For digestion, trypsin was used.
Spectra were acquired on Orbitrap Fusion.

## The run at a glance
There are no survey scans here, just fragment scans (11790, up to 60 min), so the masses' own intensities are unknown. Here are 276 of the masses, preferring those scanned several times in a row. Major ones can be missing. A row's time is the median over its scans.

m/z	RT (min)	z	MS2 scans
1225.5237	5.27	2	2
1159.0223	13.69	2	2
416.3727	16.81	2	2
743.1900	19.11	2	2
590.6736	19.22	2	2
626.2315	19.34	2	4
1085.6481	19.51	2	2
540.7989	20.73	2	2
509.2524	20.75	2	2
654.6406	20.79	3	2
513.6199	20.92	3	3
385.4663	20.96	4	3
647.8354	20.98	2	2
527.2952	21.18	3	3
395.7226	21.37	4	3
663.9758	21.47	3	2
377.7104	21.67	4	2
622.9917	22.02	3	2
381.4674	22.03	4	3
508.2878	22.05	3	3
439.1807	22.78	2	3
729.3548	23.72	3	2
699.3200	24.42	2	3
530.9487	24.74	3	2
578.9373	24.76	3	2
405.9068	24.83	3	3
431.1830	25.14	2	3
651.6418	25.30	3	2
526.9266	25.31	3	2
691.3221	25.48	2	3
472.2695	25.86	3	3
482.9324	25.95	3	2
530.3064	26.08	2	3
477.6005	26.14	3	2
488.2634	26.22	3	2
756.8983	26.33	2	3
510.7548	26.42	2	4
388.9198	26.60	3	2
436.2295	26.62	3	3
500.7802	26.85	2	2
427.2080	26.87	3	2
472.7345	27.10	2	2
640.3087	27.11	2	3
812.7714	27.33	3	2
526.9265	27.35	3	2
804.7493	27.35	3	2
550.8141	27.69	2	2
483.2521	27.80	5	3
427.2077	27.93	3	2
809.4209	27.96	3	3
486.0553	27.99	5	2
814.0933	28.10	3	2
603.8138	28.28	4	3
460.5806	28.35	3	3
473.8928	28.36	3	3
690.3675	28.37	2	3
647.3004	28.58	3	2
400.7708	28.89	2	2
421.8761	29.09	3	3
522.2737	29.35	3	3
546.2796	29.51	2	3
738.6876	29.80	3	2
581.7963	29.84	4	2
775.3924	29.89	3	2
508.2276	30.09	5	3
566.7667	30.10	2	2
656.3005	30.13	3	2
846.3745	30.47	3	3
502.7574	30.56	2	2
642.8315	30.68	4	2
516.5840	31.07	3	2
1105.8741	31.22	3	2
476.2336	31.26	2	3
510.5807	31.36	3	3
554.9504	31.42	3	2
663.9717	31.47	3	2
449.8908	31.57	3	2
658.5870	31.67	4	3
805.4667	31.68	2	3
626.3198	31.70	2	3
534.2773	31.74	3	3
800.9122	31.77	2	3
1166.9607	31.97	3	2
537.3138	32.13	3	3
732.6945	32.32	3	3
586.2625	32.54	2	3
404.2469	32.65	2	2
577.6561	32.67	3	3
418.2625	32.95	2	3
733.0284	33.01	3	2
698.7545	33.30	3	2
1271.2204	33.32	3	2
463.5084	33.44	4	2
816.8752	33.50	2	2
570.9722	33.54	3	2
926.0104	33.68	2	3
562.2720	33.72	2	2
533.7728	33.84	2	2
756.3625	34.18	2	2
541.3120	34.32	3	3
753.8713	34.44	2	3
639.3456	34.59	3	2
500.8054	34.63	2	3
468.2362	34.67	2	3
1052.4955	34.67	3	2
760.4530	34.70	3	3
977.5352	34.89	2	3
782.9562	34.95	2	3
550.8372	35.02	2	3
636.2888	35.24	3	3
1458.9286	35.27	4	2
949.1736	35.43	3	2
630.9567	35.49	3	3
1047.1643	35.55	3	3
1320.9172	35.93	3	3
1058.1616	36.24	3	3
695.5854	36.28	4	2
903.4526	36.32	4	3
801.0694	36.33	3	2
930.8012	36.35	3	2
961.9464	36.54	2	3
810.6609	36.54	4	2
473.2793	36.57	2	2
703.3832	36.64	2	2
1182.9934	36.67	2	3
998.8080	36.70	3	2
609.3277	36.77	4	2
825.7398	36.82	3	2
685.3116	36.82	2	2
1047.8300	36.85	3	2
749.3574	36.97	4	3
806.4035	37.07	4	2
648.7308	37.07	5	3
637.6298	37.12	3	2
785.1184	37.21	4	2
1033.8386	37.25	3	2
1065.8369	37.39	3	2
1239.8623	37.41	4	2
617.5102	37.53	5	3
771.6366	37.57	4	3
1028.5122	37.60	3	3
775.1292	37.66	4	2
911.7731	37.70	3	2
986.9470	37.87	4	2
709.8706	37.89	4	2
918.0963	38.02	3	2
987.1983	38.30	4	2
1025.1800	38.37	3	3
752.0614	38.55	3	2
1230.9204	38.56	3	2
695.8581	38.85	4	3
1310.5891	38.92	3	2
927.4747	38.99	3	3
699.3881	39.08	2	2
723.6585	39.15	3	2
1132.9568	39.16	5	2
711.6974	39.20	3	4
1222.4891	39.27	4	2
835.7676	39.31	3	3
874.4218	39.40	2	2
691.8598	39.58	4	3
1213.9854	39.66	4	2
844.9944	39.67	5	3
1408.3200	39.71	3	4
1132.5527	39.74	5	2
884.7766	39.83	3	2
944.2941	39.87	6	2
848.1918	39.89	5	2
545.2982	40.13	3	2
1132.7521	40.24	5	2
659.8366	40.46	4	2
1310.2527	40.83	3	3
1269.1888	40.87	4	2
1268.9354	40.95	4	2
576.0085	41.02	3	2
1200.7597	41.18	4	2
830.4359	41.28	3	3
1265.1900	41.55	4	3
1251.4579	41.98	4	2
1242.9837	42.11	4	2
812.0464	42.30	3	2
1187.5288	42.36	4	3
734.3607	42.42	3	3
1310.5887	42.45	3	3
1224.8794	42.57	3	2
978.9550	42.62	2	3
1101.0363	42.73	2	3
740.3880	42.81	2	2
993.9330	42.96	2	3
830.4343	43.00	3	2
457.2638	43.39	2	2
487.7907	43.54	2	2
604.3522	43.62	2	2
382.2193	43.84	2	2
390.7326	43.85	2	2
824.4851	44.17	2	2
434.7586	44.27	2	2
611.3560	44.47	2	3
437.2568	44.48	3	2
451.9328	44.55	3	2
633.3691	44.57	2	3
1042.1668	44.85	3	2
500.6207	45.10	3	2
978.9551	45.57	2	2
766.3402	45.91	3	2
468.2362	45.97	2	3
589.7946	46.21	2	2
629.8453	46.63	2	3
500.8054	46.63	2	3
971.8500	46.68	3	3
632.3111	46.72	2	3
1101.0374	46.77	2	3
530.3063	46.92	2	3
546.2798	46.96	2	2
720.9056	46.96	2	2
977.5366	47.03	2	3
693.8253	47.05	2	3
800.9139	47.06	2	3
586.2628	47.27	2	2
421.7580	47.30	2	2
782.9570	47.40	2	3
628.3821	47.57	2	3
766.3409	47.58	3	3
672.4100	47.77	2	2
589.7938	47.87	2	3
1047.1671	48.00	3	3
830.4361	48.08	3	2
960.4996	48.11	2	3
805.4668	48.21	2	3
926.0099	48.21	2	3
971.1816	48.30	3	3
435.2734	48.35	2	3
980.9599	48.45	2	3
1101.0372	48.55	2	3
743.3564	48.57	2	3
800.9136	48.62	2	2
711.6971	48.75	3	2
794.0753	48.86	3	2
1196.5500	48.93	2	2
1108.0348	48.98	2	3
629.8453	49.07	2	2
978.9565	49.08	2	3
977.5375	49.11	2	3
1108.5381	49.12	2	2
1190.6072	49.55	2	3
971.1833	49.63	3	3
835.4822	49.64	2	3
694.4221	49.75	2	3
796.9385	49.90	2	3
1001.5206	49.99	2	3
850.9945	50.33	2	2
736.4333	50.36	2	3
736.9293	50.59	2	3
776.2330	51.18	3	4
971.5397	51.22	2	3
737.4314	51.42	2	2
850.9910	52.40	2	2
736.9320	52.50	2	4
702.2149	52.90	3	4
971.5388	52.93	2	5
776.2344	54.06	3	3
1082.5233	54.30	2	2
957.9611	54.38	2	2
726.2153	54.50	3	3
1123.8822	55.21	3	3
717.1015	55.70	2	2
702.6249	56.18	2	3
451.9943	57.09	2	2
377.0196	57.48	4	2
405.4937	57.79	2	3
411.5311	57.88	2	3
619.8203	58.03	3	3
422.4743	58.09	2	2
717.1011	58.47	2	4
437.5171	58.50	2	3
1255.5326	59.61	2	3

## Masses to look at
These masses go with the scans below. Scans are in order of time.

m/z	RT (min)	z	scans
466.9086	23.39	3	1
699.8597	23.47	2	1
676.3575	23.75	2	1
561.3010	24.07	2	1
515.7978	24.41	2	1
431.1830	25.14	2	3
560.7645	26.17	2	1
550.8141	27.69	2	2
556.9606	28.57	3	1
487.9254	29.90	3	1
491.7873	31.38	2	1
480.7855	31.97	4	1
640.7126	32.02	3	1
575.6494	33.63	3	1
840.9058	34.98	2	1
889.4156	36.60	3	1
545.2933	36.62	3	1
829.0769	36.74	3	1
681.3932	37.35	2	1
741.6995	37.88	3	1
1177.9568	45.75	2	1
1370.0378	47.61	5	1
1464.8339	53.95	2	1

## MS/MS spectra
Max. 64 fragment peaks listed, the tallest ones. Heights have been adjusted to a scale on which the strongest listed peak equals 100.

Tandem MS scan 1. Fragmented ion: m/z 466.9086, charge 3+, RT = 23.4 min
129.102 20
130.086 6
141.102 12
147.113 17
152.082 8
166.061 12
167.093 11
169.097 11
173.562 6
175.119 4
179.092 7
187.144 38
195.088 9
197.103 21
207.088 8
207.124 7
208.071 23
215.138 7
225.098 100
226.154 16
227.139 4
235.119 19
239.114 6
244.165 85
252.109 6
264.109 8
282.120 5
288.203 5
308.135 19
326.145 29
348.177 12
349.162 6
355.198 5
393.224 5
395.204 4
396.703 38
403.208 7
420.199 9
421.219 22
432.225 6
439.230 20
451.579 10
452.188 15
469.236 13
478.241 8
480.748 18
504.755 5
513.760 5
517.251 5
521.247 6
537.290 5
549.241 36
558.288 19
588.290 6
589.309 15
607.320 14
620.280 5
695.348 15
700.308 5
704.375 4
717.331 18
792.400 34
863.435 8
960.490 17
Call: SHTLPAPHNAEPK
Chance of being right: 0.99
Other candidates: none found
Fragment matches: y1-H2O at 129.10, y1-NH3 at 130.09, internal-PA-CO at 141.10, y1 at 147.11, internal-PA at 169.10, internal-TL-CO at 187.14, a2 at 197.10, b2-H2O at 207.09, internal-PH-CO at 207.12, internal-TL at 215.14, b2 at 225.10, y2-H2O at 226.15, y2-NH3 at 227.14, internal-PH at 235.12, internal-HT at 239.11, y2 at 244.17, internal-HN at 252.11, b3-H2O at 308.14, b3 at 326.15, y6++ at 348.18, internal-PHN at 349.16, y3-H2O at 355.20, y7++ at 396.70, internal-PAPH at 403.21, internal-APHN at 420.20, b8++ at 421.22, y8++ at 432.23, b4 at 439.23, internal-HNAE at 452.19, b9-H2O++ at 469.24, b9++ at 478.24, y9++ at 480.75, b10-H2O++ at 504.76, b10++ at 513.76, internal-PAPHN at 517.25, y10++ at 537.29, internal-PHNAE at 549.24, y5 at 558.29, internal-PAPHNA at 588.29, b6-H2O at 589.31, b6 at 607.32, y6 at 695.35, b7 at 704.38, y7 at 792.40, y8 at 863.44, y9 at 960.49

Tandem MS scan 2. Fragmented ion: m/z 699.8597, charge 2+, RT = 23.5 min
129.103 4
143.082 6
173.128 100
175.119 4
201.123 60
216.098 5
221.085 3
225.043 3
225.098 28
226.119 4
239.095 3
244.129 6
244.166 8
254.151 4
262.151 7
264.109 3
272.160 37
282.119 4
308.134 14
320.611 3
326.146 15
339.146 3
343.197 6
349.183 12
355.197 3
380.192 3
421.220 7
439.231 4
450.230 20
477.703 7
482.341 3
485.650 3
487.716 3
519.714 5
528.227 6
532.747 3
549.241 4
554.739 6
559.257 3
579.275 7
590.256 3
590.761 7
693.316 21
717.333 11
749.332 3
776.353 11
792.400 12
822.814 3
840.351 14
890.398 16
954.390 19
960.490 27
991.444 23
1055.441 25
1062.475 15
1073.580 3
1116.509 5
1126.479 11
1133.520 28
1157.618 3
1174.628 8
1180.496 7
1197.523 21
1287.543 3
Same neutral mass as scan 1, at another charge and at about the same time. The peaks in common include scan 1's b2, b3, b4, b8++, y2, y7 and y9.
Call: SHTLPAPHNAEPK
Chance of being right: 0.99
Other candidates: none found
Fragment matches: y1-H2O at 129.10, b2 at 225.10, y2 at 244.17, b3-H2O at 308.13, b3 at 326.15, y3-H2O at 355.20, b8++ at 421.22, b4 at 439.23, y7 at 792.40, y9 at 960.49, y10 at 1073.58, y11 at 1174.63
Probable second peptide in the scan: TVAATNM[Oxidation]NETSSR, 2+, precursor 699.32. Ions: y1 at 175.12, b2 at 201.12, y2 at 262.15, b3 at 272.16, b4 at 343.20, y3 at 349.18, y4 at 450.23, y5 at 579.28, y6 at 693.32, y7 at 840.35, y8 at 954.39, y9 at 1055.44, y10 at 1126.48, y11 at 1197.52

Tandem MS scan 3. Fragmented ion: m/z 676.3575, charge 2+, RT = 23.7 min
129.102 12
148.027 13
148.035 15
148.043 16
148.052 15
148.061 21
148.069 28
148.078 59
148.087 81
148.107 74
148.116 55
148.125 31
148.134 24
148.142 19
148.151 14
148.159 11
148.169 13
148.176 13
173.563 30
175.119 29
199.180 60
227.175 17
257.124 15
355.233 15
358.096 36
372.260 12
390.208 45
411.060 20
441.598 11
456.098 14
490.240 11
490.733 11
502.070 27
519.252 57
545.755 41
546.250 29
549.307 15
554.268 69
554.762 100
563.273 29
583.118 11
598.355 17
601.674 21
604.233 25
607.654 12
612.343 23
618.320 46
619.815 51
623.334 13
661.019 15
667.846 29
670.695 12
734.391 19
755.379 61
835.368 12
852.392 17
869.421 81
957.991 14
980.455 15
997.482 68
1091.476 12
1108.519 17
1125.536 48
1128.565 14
Call: LLQQNHVESQR
Chance of being right: 0.99
Other candidates: none found
Fragment matches: y1 at 175.12, a2 at 199.18, b2 at 227.18, internal-QQ at 257.12, b3 at 355.23, y3 at 390.21, y8-H2O++ at 490.24, y8-NH3++ at 490.73, y4 at 519.25, y9-H2O++ at 554.27, y9-NH3++ at 554.76, y9++ at 563.27, y5 at 618.32, y10++ at 619.82, prec-NH3++ at 667.85, b6 at 734.39, y6 at 755.38, y7-NH3 at 852.39, y7 at 869.42, y8-NH3 at 980.46, y8 at 997.48, y9-NH3 at 1108.52, y9 at 1125.54

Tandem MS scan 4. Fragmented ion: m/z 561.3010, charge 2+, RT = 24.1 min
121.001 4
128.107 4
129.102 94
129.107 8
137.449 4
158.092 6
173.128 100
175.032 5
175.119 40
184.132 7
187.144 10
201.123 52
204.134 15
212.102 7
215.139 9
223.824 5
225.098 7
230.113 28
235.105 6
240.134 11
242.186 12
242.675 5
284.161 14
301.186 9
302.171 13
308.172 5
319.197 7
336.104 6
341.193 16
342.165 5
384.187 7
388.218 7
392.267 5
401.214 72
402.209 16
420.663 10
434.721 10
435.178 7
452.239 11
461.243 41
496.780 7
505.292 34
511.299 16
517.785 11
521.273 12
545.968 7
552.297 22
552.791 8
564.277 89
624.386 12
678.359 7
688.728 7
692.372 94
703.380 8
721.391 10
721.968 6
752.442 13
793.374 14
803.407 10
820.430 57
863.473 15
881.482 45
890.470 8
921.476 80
Call: SLTQKYPER
Chance of being right: 0.99
Other candidates: none found
Fragment matches: y1-NH3 at 158.09, a2 at 173.13, y1 at 175.12, internal-LT-CO at 187.14, b2 at 201.12, internal-TQ-H2O at 212.10, internal-LT at 215.14, internal-TQ at 230.11, b3-H2O at 284.16, b3 at 302.17, y3-NH3 at 384.19, y3 at 401.21, y6-NH3++ at 402.21, y7-H2O++ at 452.24, y7++ at 461.24, y8++ at 517.79, internal-TQKY at 521.27, prec-H2O++ at 552.30, prec-NH3++ at 552.79, y4 at 564.28, y5 at 692.37, b6-H2O at 703.38, b6 at 721.39, y6-NH3 at 803.41, y6 at 820.43, y7 at 921.48

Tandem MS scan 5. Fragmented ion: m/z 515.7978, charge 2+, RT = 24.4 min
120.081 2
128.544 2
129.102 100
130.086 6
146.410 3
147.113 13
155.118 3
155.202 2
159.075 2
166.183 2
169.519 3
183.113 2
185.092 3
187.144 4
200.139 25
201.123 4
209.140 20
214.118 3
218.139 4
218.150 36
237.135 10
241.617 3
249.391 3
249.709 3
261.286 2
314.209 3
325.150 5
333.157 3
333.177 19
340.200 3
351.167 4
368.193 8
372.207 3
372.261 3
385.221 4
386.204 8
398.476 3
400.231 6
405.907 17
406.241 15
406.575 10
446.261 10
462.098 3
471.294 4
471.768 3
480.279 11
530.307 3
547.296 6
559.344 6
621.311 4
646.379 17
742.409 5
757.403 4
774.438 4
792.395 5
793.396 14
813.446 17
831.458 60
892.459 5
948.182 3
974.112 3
Call: AKGQSLIDAK
Chance of being right: 0.99
Other candidates: none found
Fragment matches: y1-H2O at 129.10, y1-NH3 at 130.09, y1 at 147.11, b2-NH3 at 183.11, b2 at 200.14, y2-NH3 at 201.12, y2 at 218.15, internal-SLI at 314.21, y3 at 333.18, b4-NH3 at 368.19, b4 at 385.22, internal-GQSL at 386.20, y4 at 446.26, y9-NH3++ at 471.77, y9++ at 480.28, y5 at 559.34, y6 at 646.38, y7-NH3 at 757.40, y7 at 774.44, b8 at 813.45, y8 at 831.46

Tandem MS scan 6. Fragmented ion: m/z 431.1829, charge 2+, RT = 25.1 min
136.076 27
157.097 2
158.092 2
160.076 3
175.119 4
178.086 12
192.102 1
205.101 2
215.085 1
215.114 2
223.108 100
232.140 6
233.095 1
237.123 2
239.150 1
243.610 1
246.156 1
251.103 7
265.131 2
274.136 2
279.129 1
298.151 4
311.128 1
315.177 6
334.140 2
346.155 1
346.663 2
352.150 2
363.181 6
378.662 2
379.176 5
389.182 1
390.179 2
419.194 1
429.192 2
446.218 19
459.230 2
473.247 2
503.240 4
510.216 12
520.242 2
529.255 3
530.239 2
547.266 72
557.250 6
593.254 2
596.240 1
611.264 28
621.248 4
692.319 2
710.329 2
Call: SYTM[Oxidation]MGR
Chance of being right: 0.90
Other candidates: SYTMM[Oxidation]GR 0.10
Fragment matches for the leading candidate: immonium Y at 136.08, y1-NH3 at 158.09, y1 at 175.12, y2-NH3 at 215.11, a2 at 223.11, y2 at 232.14, b2-H2O at 233.10, b2 at 251.10, b3-H2O at 334.14, y3-NH3 at 346.16, b3 at 352.15, y3 at 363.18, y6-H2O++ at 378.66, y4-CH4SO at 446.22, y4 at 510.22, y5-CH4SO at 547.27, y5-H2O at 593.25, y5 at 611.26, y6-CH4SO at 710.33

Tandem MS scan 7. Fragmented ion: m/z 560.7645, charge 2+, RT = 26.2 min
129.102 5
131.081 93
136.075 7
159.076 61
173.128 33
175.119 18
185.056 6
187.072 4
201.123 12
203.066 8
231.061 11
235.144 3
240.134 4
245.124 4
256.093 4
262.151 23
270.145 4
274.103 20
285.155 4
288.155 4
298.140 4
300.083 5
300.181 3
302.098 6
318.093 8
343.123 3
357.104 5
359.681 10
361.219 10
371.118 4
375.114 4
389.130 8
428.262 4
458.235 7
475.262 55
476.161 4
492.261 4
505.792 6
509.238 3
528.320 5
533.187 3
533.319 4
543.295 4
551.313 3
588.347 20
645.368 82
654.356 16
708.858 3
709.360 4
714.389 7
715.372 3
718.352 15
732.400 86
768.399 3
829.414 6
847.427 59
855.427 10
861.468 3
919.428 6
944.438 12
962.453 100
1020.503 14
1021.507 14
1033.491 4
Call: SADDSGINVSR
Chance of being right: 0.99
Other candidates: none found
Fragment matches: a2 at 131.08, b2 at 159.08, y1 at 175.12, internal-DS-H2O at 185.06, internal-AD at 187.07, internal-DS at 203.07, internal-DD at 231.06, y2-NH3 at 245.12, b3-H2O at 256.09, y2 at 262.15, b3 at 274.10, internal-GIN at 285.16, internal-DDS-H2O at 300.08, internal-ADD at 302.10, internal-DDS at 318.09, y3 at 361.22, b4-H2O at 371.12, internal-DDSG at 375.11, b4 at 389.13, y4-NH3 at 458.24, y4 at 475.26, b5 at 476.16, b6 at 533.19, y5 at 588.35, y6 at 645.37, y7-H2O at 714.39, y7-NH3 at 715.37, y7 at 732.40, y8-H2O at 829.41, y8 at 847.43, y9-H2O at 944.44, y9 at 962.45, y10 at 1033.49

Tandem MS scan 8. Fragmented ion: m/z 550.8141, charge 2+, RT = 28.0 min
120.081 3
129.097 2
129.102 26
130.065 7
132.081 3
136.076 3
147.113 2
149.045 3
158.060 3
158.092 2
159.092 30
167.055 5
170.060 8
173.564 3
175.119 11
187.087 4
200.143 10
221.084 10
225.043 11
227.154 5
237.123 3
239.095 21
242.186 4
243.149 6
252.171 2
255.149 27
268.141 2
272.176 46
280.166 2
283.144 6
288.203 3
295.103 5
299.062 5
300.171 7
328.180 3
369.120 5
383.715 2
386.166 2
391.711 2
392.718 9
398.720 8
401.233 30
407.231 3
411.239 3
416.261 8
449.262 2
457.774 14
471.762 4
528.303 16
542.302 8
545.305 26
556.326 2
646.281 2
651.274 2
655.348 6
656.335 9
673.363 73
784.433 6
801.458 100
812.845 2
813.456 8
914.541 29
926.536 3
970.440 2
Call: WLKQEQLR
Chance of being right: 0.99
Other candidates: none found
Fragment matches: y1-NH3 at 158.09, immonium W at 159.09, y1 at 175.12, internal-LK at 242.19, a2 at 272.18, y2 at 288.20, b2 at 300.17, y5-H2O++ at 328.18, internal-QEQ at 386.17, y6-NH3++ at 392.72, y6++ at 401.23, b3-NH3 at 411.24, y3 at 416.26, y7-NH3++ at 449.26, y7++ at 457.77, prec-NH3++ at 542.30, y4 at 545.31, b4 at 556.33, y5-H2O at 655.35, y5-NH3 at 656.34, y5 at 673.36, y6-NH3 at 784.43, y6 at 801.46, y7 at 914.54

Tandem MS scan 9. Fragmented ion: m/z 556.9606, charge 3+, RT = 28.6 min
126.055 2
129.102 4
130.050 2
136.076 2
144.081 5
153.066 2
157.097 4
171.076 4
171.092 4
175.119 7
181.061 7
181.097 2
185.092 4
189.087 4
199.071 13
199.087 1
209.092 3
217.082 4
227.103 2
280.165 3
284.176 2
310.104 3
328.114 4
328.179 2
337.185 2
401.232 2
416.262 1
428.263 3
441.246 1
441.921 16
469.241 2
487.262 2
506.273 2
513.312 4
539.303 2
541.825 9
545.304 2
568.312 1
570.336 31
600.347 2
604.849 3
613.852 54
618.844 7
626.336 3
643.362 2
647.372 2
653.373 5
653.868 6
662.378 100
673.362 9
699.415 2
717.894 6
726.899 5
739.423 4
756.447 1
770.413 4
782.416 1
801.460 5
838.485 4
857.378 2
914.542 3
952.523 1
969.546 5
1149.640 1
Call: ESEPSGGGIVLSPQRR
Chance of being right: 0.99
Other candidates: none found
Fragment matches: internal-PS-CO at 157.10, y1 at 175.12, internal-PS at 185.09, a2 at 189.09, b2-H2O at 199.07, internal-EP-H2O at 209.09, b2 at 217.08, internal-EP at 227.10, b3-H2O at 328.11, y7++ at 428.26, y13+++ at 441.92, internal-PSGGGI at 469.24, y9++ at 513.31, y4-NH3 at 539.30, y10++ at 541.83, y11++ at 570.34, y12-H2O++ at 604.85, y12++ at 613.85, y5-NH3 at 626.34, y5 at 643.36, y13-H2O++ at 653.37, y13-NH3++ at 653.87, y13++ at 662.38, y14-H2O++ at 717.89, y14++ at 726.90, y6-NH3 at 739.42, y6 at 756.45, y15++ at 770.41, y7-NH3 at 838.49

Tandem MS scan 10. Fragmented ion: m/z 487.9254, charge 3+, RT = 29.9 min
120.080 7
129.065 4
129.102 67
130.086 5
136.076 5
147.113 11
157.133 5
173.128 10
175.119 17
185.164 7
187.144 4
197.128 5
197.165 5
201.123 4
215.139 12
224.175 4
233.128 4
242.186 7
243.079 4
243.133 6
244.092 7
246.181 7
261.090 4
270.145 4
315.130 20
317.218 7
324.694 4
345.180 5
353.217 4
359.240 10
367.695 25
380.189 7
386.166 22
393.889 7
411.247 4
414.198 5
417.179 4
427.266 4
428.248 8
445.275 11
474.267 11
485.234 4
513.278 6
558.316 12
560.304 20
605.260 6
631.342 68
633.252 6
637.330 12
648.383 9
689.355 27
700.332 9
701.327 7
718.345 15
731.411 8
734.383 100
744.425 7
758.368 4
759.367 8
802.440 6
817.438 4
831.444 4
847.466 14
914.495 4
Call: IKEMESIADQAVK
Chance of being right: 0.99
Other candidates: none found
Fragment matches: y1-H2O at 129.10, y1-NH3 at 130.09, y1 at 147.11, b2-H2O at 224.18, b2 at 242.19, y2 at 246.18, internal-ADQ at 315.13, y3 at 317.22, b3-H2O at 353.22, internal-ADQA at 386.17, internal-DQAV at 414.20, y4-H2O at 427.27, y4-NH3 at 428.25, y4 at 445.28, y5 at 560.30, y6 at 631.34, b6-H2O at 700.33, b6-NH3 at 701.33, b6 at 718.35, y7 at 744.43

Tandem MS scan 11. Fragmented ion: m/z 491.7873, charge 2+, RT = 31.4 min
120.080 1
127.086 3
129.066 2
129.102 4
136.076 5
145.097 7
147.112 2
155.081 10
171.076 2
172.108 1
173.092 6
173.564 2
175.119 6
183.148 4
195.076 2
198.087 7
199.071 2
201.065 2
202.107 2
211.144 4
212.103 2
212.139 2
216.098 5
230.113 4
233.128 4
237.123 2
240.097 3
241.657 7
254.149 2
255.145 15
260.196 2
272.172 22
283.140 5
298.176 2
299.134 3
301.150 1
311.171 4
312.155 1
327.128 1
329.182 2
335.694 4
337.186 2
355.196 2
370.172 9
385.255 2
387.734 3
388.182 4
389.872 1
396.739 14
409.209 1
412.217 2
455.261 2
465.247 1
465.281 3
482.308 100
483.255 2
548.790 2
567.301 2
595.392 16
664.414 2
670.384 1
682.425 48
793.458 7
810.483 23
Call: ATQSLPIPR
Chance of being right: 0.99
Other candidates: none found
Fragment matches: a2 at 145.10, b2-H2O at 155.08, b2 at 173.09, y1 at 175.12, internal-LP-CO at 183.15, internal-QS-H2O at 198.09, internal-LP at 211.14, internal-TQ-H2O at 212.10, internal-QS at 216.10, internal-TQ at 230.11, y4++ at 241.66, y2-NH3 at 255.15, y2 at 272.17, b3-H2O at 283.14, internal-SLP at 298.18, b3 at 301.15, internal-QSL-H2O at 311.17, internal-QSL at 329.18, b4-H2O at 370.17, y3 at 385.26, b4 at 388.18, y7-H2O++ at 396.74, y4-NH3 at 465.28, y4 at 482.31, b5-H2O at 483.26, y5 at 595.39, y6-H2O at 664.41, y6 at 682.43, y7-NH3 at 793.46, y7 at 810.48

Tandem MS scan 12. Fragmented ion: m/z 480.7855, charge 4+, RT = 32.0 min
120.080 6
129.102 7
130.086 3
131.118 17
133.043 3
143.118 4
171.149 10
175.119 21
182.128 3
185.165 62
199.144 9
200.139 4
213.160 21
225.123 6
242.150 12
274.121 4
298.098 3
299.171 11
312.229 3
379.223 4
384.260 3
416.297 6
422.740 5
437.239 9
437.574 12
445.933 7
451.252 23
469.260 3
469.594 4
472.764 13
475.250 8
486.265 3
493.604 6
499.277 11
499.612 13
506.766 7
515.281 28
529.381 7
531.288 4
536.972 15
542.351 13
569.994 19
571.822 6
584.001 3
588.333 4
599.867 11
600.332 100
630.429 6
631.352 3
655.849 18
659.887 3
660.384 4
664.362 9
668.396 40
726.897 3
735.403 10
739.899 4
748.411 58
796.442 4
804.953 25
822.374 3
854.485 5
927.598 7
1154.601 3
Call: LVVLC[Carbamidomethyl]HDRPTVTLLKR
Chance of being right: 0.99
Other candidates: none found
Fragment matches: immonium C(cam) at 133.04, internal-VV-CO at 171.15, y1 at 175.12, a2 at 185.17, internal-VV at 199.14, y3-NH3++ at 200.14, b2 at 213.16, internal-LC[Carbamidomethyl] at 274.12, internal-C[Carbamidomethyl]H at 298.10, b3 at 312.23, y3 at 416.30, y11+++ at 445.93, y12+++ at 499.28, y12+++ 13C at 499.61, y4 at 529.38, y13+++ at 536.97, y9++ at 542.35, y14+++ at 569.99, y10++ at 599.87, y5 at 630.43, y11-NH3++ at 659.89, y11-NH3++ 13C at 660.38, y11++ at 668.40, y12-NH3++ at 739.90, y12++ at 748.41, y13-NH3++ at 796.44, y13++ at 804.95, y14++ at 854.49, y8 at 927.60

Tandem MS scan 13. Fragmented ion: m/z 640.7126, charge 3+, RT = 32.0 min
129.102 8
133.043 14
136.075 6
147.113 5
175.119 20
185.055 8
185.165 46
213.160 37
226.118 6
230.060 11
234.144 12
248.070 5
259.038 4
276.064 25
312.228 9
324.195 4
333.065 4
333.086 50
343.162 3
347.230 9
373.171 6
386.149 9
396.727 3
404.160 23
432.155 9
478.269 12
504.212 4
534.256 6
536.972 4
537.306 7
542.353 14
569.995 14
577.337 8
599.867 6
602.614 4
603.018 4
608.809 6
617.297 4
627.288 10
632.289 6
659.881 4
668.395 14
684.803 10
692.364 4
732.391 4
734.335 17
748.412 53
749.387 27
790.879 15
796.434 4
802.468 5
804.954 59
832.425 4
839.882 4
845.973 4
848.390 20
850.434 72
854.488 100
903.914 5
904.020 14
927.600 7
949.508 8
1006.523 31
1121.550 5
The same neutral mass as scan 12, in a different charge state and at about the same time. Recurring here: scan 12's y9++, y10++, y11++, y12++, y13++, y13+++, y14++ and y14+++.
Call: LVVLC[Carbamidomethyl]HDRPTVTLLKR
Chance of being right: 0.99
Other candidates: none found
Fragment matches: immonium C(cam) at 133.04, y1 at 175.12, a2 at 185.17, b2 at 213.16, b3 at 312.23, y13+++ at 536.97, y13+++ 13C at 537.31, y9++ at 542.35, y14+++ at 570.00, y10++ at 599.87, y15+++ at 603.02, y11-NH3++ at 659.88, y11++ at 668.40, y12++ at 748.41, y13-NH3++ at 796.43, y13++ at 804.95, y14-NH3++ at 845.97, y14++ at 854.49, y15++ at 904.02, y8 at 927.60

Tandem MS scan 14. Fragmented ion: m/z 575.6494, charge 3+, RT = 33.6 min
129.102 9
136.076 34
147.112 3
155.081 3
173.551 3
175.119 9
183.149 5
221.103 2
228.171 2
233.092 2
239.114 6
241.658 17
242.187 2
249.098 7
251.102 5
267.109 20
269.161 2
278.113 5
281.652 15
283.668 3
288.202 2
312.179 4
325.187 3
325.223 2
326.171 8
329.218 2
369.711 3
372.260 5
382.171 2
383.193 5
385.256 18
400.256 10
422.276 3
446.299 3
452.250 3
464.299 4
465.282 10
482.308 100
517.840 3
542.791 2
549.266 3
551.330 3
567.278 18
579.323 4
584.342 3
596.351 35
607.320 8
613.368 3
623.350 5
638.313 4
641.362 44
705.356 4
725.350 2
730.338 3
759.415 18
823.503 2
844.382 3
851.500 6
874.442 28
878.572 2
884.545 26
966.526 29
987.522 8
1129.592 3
Call: KISAPSGPLDYNPPLR
Chance of being right: 0.99
Other candidates: none found
Fragment matches: immonium Y at 136.08, internal-GP at 155.08, y1 at 175.12, y4++ at 241.66, b2 at 242.19, internal-YN at 278.11, b6-H2O++ at 283.67, y2 at 288.20, b7-H2O++ at 312.18, internal-PLD at 326.17, b3 at 329.22, b8++ at 369.71, a4 at 372.26, internal-GPLD at 383.19, y3 at 385.26, b4 at 400.26, internal-PSGPL at 452.25, y4-H2O at 464.30, y4-NH3 at 465.28, y4 at 482.31, y9++ at 542.79, internal-PSGPLD at 567.28, y5-NH3 at 579.32, b6 at 584.34, y5 at 596.35, a7 at 613.37, b7-H2O at 623.35, b7 at 641.36, y6 at 759.42, a9 at 823.50, b9 at 851.50, y7 at 874.44, b10 at 966.53, y8 at 987.52, b11 at 1129.59

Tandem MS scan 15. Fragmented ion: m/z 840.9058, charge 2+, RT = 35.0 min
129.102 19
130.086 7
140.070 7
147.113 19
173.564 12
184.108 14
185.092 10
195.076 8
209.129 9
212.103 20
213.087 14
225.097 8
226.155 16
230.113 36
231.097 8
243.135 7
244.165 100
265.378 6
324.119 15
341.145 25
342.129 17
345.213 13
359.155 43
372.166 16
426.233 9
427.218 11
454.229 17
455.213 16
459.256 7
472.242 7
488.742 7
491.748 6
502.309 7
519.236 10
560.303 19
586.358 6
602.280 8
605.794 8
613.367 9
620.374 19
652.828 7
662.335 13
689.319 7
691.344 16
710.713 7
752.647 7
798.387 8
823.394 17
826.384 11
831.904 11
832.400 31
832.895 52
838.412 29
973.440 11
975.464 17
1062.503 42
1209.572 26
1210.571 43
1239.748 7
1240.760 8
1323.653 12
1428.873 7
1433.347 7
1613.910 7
Call: QTEIFSHFMTNTPK
Chance of being right: 0.99
Other candidates: none found
Fragment matches: y1-H2O at 129.10, y1-NH3 at 130.09, y1 at 147.11, b2-H2O at 212.10, b2-NH3 at 213.09, internal-SH at 225.10, y2-H2O at 226.16, b2 at 230.11, internal-TE at 231.10, internal-EI at 243.14, y2 at 244.17, b3-H2O at 341.15, b3-NH3 at 342.13, y3 at 345.21, b3 at 359.16, internal-FSH at 372.17, b4-H2O at 454.23, b4-NH3 at 455.21, y4 at 459.26, b4 at 472.24, internal-FSHF at 519.24, y5 at 560.30, b5-NH3 at 602.28, y11-H2O++ at 652.83, b6-NH3 at 689.32, y6 at 691.34, prec-H2O++ at 831.90, prec-NH3++ at 832.40, prec-NH3++ 13C at 832.90, y7 at 838.41, b8-NH3 at 973.44, y8 at 975.46, y9 at 1062.50, y10 at 1209.57

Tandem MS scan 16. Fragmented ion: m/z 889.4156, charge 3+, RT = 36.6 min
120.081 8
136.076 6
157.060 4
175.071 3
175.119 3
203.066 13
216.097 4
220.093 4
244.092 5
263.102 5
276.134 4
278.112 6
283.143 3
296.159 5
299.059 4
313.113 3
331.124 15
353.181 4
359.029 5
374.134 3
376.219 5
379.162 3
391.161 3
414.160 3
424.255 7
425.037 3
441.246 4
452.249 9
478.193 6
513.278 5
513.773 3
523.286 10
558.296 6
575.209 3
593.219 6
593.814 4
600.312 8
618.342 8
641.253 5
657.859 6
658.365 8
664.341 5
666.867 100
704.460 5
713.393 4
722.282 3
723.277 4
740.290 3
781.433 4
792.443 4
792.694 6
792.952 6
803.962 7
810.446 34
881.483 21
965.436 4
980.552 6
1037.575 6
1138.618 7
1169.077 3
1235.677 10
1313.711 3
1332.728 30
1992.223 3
Call: SDQFDFYNTSEPPTGVAPLSHSAAK
Chance of being right: 0.99
Other candidates: none found
Fragment matches: immonium F at 120.08, immonium Y at 136.08, a2 at 175.07, b2 at 203.07, internal-NT at 216.10, internal-DQ at 244.09, internal-FD at 263.10, internal-QF at 276.13, internal-YN at 278.11, internal-PPT at 296.16, b3-H2O at 313.11, b3 at 331.12, internal-PPTG at 353.18, y4 at 376.22, internal-YNT at 379.16, internal-DQF at 391.16, y9++ at 441.25, internal-PPTGV at 452.25, b4 at 478.19, y5 at 513.28, internal-PPTGVA at 523.29, b5-H2O at 575.21, b5 at 593.22, y6 at 600.31, y13++ at 618.34, y14-H2O++ at 657.86, y14-H2O++ 13C at 658.37, y14++ at 666.87, y7 at 713.39, b6-H2O at 722.28, b6 at 740.29, y8-H2O at 792.44, y8 at 810.45, y9 at 881.48, y10 at 980.55, y11 at 1037.58, y12 at 1138.62, y13 at 1235.68, y14 at 1332.73

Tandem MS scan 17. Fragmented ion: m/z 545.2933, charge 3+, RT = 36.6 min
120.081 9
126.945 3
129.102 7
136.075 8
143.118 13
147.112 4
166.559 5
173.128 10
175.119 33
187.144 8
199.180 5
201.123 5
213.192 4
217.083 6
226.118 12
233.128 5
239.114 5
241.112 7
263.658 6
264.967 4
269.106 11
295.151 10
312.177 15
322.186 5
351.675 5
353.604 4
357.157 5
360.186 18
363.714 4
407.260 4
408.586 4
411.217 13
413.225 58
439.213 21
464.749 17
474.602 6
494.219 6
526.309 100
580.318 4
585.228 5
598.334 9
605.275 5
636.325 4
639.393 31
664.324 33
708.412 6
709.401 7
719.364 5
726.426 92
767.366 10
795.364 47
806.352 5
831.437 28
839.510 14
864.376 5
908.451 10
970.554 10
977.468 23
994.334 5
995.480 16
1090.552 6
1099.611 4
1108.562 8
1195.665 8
Call: GLMHPQMLSILTHR
Chance of being right: 0.99
Other candidates: none found
Fragment matches: a2 at 143.12, internal-LS-CO at 173.13, y1 at 175.12, internal-LS at 201.12, internal-PQ at 226.12, internal-TH at 239.11, internal-MH-CO at 241.11, y4++ at 263.66, internal-MH at 269.11, y2-NH3 at 295.15, y2 at 312.18, internal-PQM at 357.16, y6++ at 363.71, a4 at 411.22, y3 at 413.23, b4 at 439.21, internal-MHPQ at 494.22, y4 at 526.31, y10++ at 598.33, a6 at 636.33, y5 at 639.39, b6 at 664.32, y6-H2O at 708.41, y6-NH3 at 709.40, y6 at 726.43, a7 at 767.37, b7 at 795.36, y7 at 839.51, b8 at 908.45, y8 at 970.55, b9-H2O at 977.47, b9 at 995.48, b10-H2O at 1090.55, b10 at 1108.56, y10 at 1195.67

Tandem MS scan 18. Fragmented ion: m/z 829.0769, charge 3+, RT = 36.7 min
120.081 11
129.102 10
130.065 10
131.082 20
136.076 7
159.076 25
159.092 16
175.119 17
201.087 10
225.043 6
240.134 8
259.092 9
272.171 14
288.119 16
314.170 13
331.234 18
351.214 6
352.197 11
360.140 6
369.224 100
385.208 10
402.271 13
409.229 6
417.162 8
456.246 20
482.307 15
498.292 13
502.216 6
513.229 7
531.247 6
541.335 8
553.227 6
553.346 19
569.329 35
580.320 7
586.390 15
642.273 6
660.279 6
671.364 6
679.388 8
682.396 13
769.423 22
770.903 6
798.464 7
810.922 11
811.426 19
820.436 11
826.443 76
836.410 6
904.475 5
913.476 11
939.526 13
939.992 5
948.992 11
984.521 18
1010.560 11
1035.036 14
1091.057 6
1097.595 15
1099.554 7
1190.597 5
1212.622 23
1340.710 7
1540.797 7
Call: SAEETAAWVAEKDSALGSEALPPR
Chance of being right: 0.99
Other candidates: none found
Fragment matches: a2 at 131.08, b2 at 159.08, immonium W at 159.09, y1 at 175.12, internal-AE at 201.09, internal-EE at 259.09, y2 at 272.17, b3 at 288.12, internal-EAL at 314.17, y3-H2O at 351.21, y3-NH3 at 352.20, internal-EET at 360.14, y3 at 369.22, b4 at 417.16, y4 at 482.31, y5 at 553.35, b7-H2O at 642.27, b7 at 660.28, y7 at 769.42, y15++ at 770.90, y16-H2O++ at 811.43, y16++ at 820.44, y8 at 826.44, y17-H2O++ at 904.48, y17++ at 913.48, y9 at 939.53, y18-H2O++ at 939.99, y18++ at 948.99, y19++ at 984.52, y10 at 1010.56, y20++ at 1035.04, y11 at 1097.60, y21++ at 1099.55, y23-H2O++ at 1190.60, y12 at 1212.62, y13 at 1340.71, y15 at 1540.80

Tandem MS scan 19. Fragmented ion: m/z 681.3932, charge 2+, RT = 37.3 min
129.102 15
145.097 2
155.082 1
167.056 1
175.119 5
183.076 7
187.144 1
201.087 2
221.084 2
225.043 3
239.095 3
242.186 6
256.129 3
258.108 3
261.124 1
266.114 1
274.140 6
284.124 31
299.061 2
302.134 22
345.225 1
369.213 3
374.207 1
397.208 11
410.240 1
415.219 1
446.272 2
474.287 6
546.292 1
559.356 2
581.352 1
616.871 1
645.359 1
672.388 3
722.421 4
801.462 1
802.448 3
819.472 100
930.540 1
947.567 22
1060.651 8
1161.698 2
Call: [Acetyl]-SATLKPYLTAVR
Chance of being right: 0.99
Other candidates: none found
Fragment matches: y1 at 175.12, b2-H2O at 183.08, b2 at 201.09, internal-LK at 242.19, internal-PY at 261.12, a3 at 274.14, b3-H2O at 284.12, b3 at 302.13, y3 at 345.23, internal-PYL at 374.21, b4-H2O at 397.21, y7++ at 410.24, b4 at 415.22, y4 at 446.27, y8++ at 474.29, internal-PYLTA at 546.29, y5 at 559.36, y10++ at 581.35, y11++ at 616.87, internal-PYLTAV at 645.36, prec-H2O++ at 672.39, y6 at 722.42, y7-H2O at 801.46, y7-NH3 at 802.45, y7 at 819.47, y8-NH3 at 930.54, y8 at 947.57, y9 at 1060.65, y10 at 1161.70

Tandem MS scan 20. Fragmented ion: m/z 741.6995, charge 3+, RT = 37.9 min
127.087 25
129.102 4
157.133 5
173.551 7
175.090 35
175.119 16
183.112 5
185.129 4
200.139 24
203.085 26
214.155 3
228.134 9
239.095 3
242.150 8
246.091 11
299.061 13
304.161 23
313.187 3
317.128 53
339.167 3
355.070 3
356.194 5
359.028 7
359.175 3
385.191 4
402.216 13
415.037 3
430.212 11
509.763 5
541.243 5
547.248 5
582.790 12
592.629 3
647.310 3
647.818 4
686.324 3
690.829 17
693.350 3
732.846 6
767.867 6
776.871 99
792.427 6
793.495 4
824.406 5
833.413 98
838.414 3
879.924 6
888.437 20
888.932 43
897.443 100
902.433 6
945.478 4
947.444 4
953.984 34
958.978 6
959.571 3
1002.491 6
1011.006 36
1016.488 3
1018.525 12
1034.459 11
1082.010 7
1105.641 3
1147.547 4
Call: AMNIQLATSEISNFRNEER
Chance of being right: 0.99
Other candidates: none found
Fragment matches: internal-LA-CO at 157.13, a2 at 175.09, y1 at 175.12, internal-LA at 185.13, internal-NI-CO at 200.14, b2 at 203.09, internal-IQ-CO at 214.16, internal-NI at 228.13, internal-IQ at 242.15, internal-MN at 246.09, y2 at 304.16, internal-QLA at 313.19, b3 at 317.13, internal-NIQ at 356.19, internal-MNI at 359.18, a4 at 402.22, b4 at 430.21, b5-NH3 at 541.24, y4 at 547.25, y9++ at 582.79, y10++ at 647.31, y10++ 13C at 647.82, y5-NH3 at 686.32, y11++ at 690.83, y12-NH3++ at 732.85, y13-H2O++ at 767.87, y13++ at 776.87, y14-H2O++ at 824.41, y14++ at 833.41, y15-H2O++ at 888.44, y15-NH3++ at 888.93, y15++ at 897.44, y16-NH3++ at 945.48, y16++ at 953.98, y17-NH3++ at 1002.49, y17++ at 1011.01, y8-NH3 at 1034.46, y9-NH3 at 1147.55

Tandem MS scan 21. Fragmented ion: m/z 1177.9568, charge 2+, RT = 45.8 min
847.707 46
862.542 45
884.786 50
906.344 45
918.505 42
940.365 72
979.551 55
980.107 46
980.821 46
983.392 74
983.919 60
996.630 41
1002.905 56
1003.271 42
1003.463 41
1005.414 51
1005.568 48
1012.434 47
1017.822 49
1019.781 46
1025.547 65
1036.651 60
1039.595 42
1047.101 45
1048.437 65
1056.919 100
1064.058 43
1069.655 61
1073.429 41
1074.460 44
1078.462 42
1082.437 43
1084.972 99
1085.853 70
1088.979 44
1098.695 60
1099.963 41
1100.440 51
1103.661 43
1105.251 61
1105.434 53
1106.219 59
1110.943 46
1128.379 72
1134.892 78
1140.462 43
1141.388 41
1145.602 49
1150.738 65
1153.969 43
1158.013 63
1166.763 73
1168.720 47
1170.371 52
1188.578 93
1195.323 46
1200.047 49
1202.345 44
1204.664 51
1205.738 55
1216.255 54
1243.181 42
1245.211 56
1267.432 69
Call: no confident match

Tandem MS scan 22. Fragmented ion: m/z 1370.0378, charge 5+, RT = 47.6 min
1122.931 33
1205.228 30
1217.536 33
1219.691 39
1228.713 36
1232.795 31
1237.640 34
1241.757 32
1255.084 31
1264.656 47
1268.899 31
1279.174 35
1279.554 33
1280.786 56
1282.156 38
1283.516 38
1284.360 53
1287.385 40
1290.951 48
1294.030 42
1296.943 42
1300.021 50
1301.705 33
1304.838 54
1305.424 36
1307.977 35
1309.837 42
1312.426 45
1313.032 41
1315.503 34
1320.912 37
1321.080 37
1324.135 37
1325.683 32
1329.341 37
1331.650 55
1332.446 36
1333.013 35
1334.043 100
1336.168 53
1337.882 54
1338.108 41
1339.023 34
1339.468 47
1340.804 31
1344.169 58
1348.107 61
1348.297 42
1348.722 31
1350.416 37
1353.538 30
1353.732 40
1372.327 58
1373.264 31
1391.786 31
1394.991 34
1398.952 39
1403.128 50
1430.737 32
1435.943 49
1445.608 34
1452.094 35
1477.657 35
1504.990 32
Call: not identified

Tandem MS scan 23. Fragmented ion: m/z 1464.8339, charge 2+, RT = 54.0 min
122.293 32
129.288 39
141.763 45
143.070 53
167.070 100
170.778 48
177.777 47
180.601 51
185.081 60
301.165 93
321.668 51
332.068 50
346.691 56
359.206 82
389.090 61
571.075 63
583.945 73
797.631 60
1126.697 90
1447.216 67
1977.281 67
Call: not identified

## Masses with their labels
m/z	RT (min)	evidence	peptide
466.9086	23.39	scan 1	SHTLPAPHNAEPK
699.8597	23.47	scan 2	SHTLPAPHNAEPK
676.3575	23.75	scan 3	LLQQNHVESQR
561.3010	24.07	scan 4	SLTQKYPER
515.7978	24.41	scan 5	AKGQSLIDAK
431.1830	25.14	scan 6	SYTM[Oxidation]MGR (site uncertain)
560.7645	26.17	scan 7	SADDSGINVSR
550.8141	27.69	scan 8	WLKQEQLR
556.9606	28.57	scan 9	ESEPSGGGIVLSPQRR
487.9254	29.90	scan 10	IKEMESIADQAVK
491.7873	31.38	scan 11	ATQSLPIPR
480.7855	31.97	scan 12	LVVLC[Carbamidomethyl]HDRPTVTLLKR
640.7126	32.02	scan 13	LVVLC[Carbamidomethyl]HDRPTVTLLKR
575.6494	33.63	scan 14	KISAPSGPLDYNPPLR
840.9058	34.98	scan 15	QTEIFSHFMTNTPK
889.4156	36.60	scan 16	SDQFDFYNTSEPPTGVAPLSHSAAK
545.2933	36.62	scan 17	GLMHPQMLSILTHR
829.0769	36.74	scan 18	SAEETAAWVAEKDSALGSEALPPR
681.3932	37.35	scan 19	[Acetyl]-SATLKPYLTAVR
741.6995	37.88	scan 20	AMNIQLATSEISNFRNEER
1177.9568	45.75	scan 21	not assigned
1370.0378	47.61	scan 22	not assigned
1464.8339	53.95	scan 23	not assigned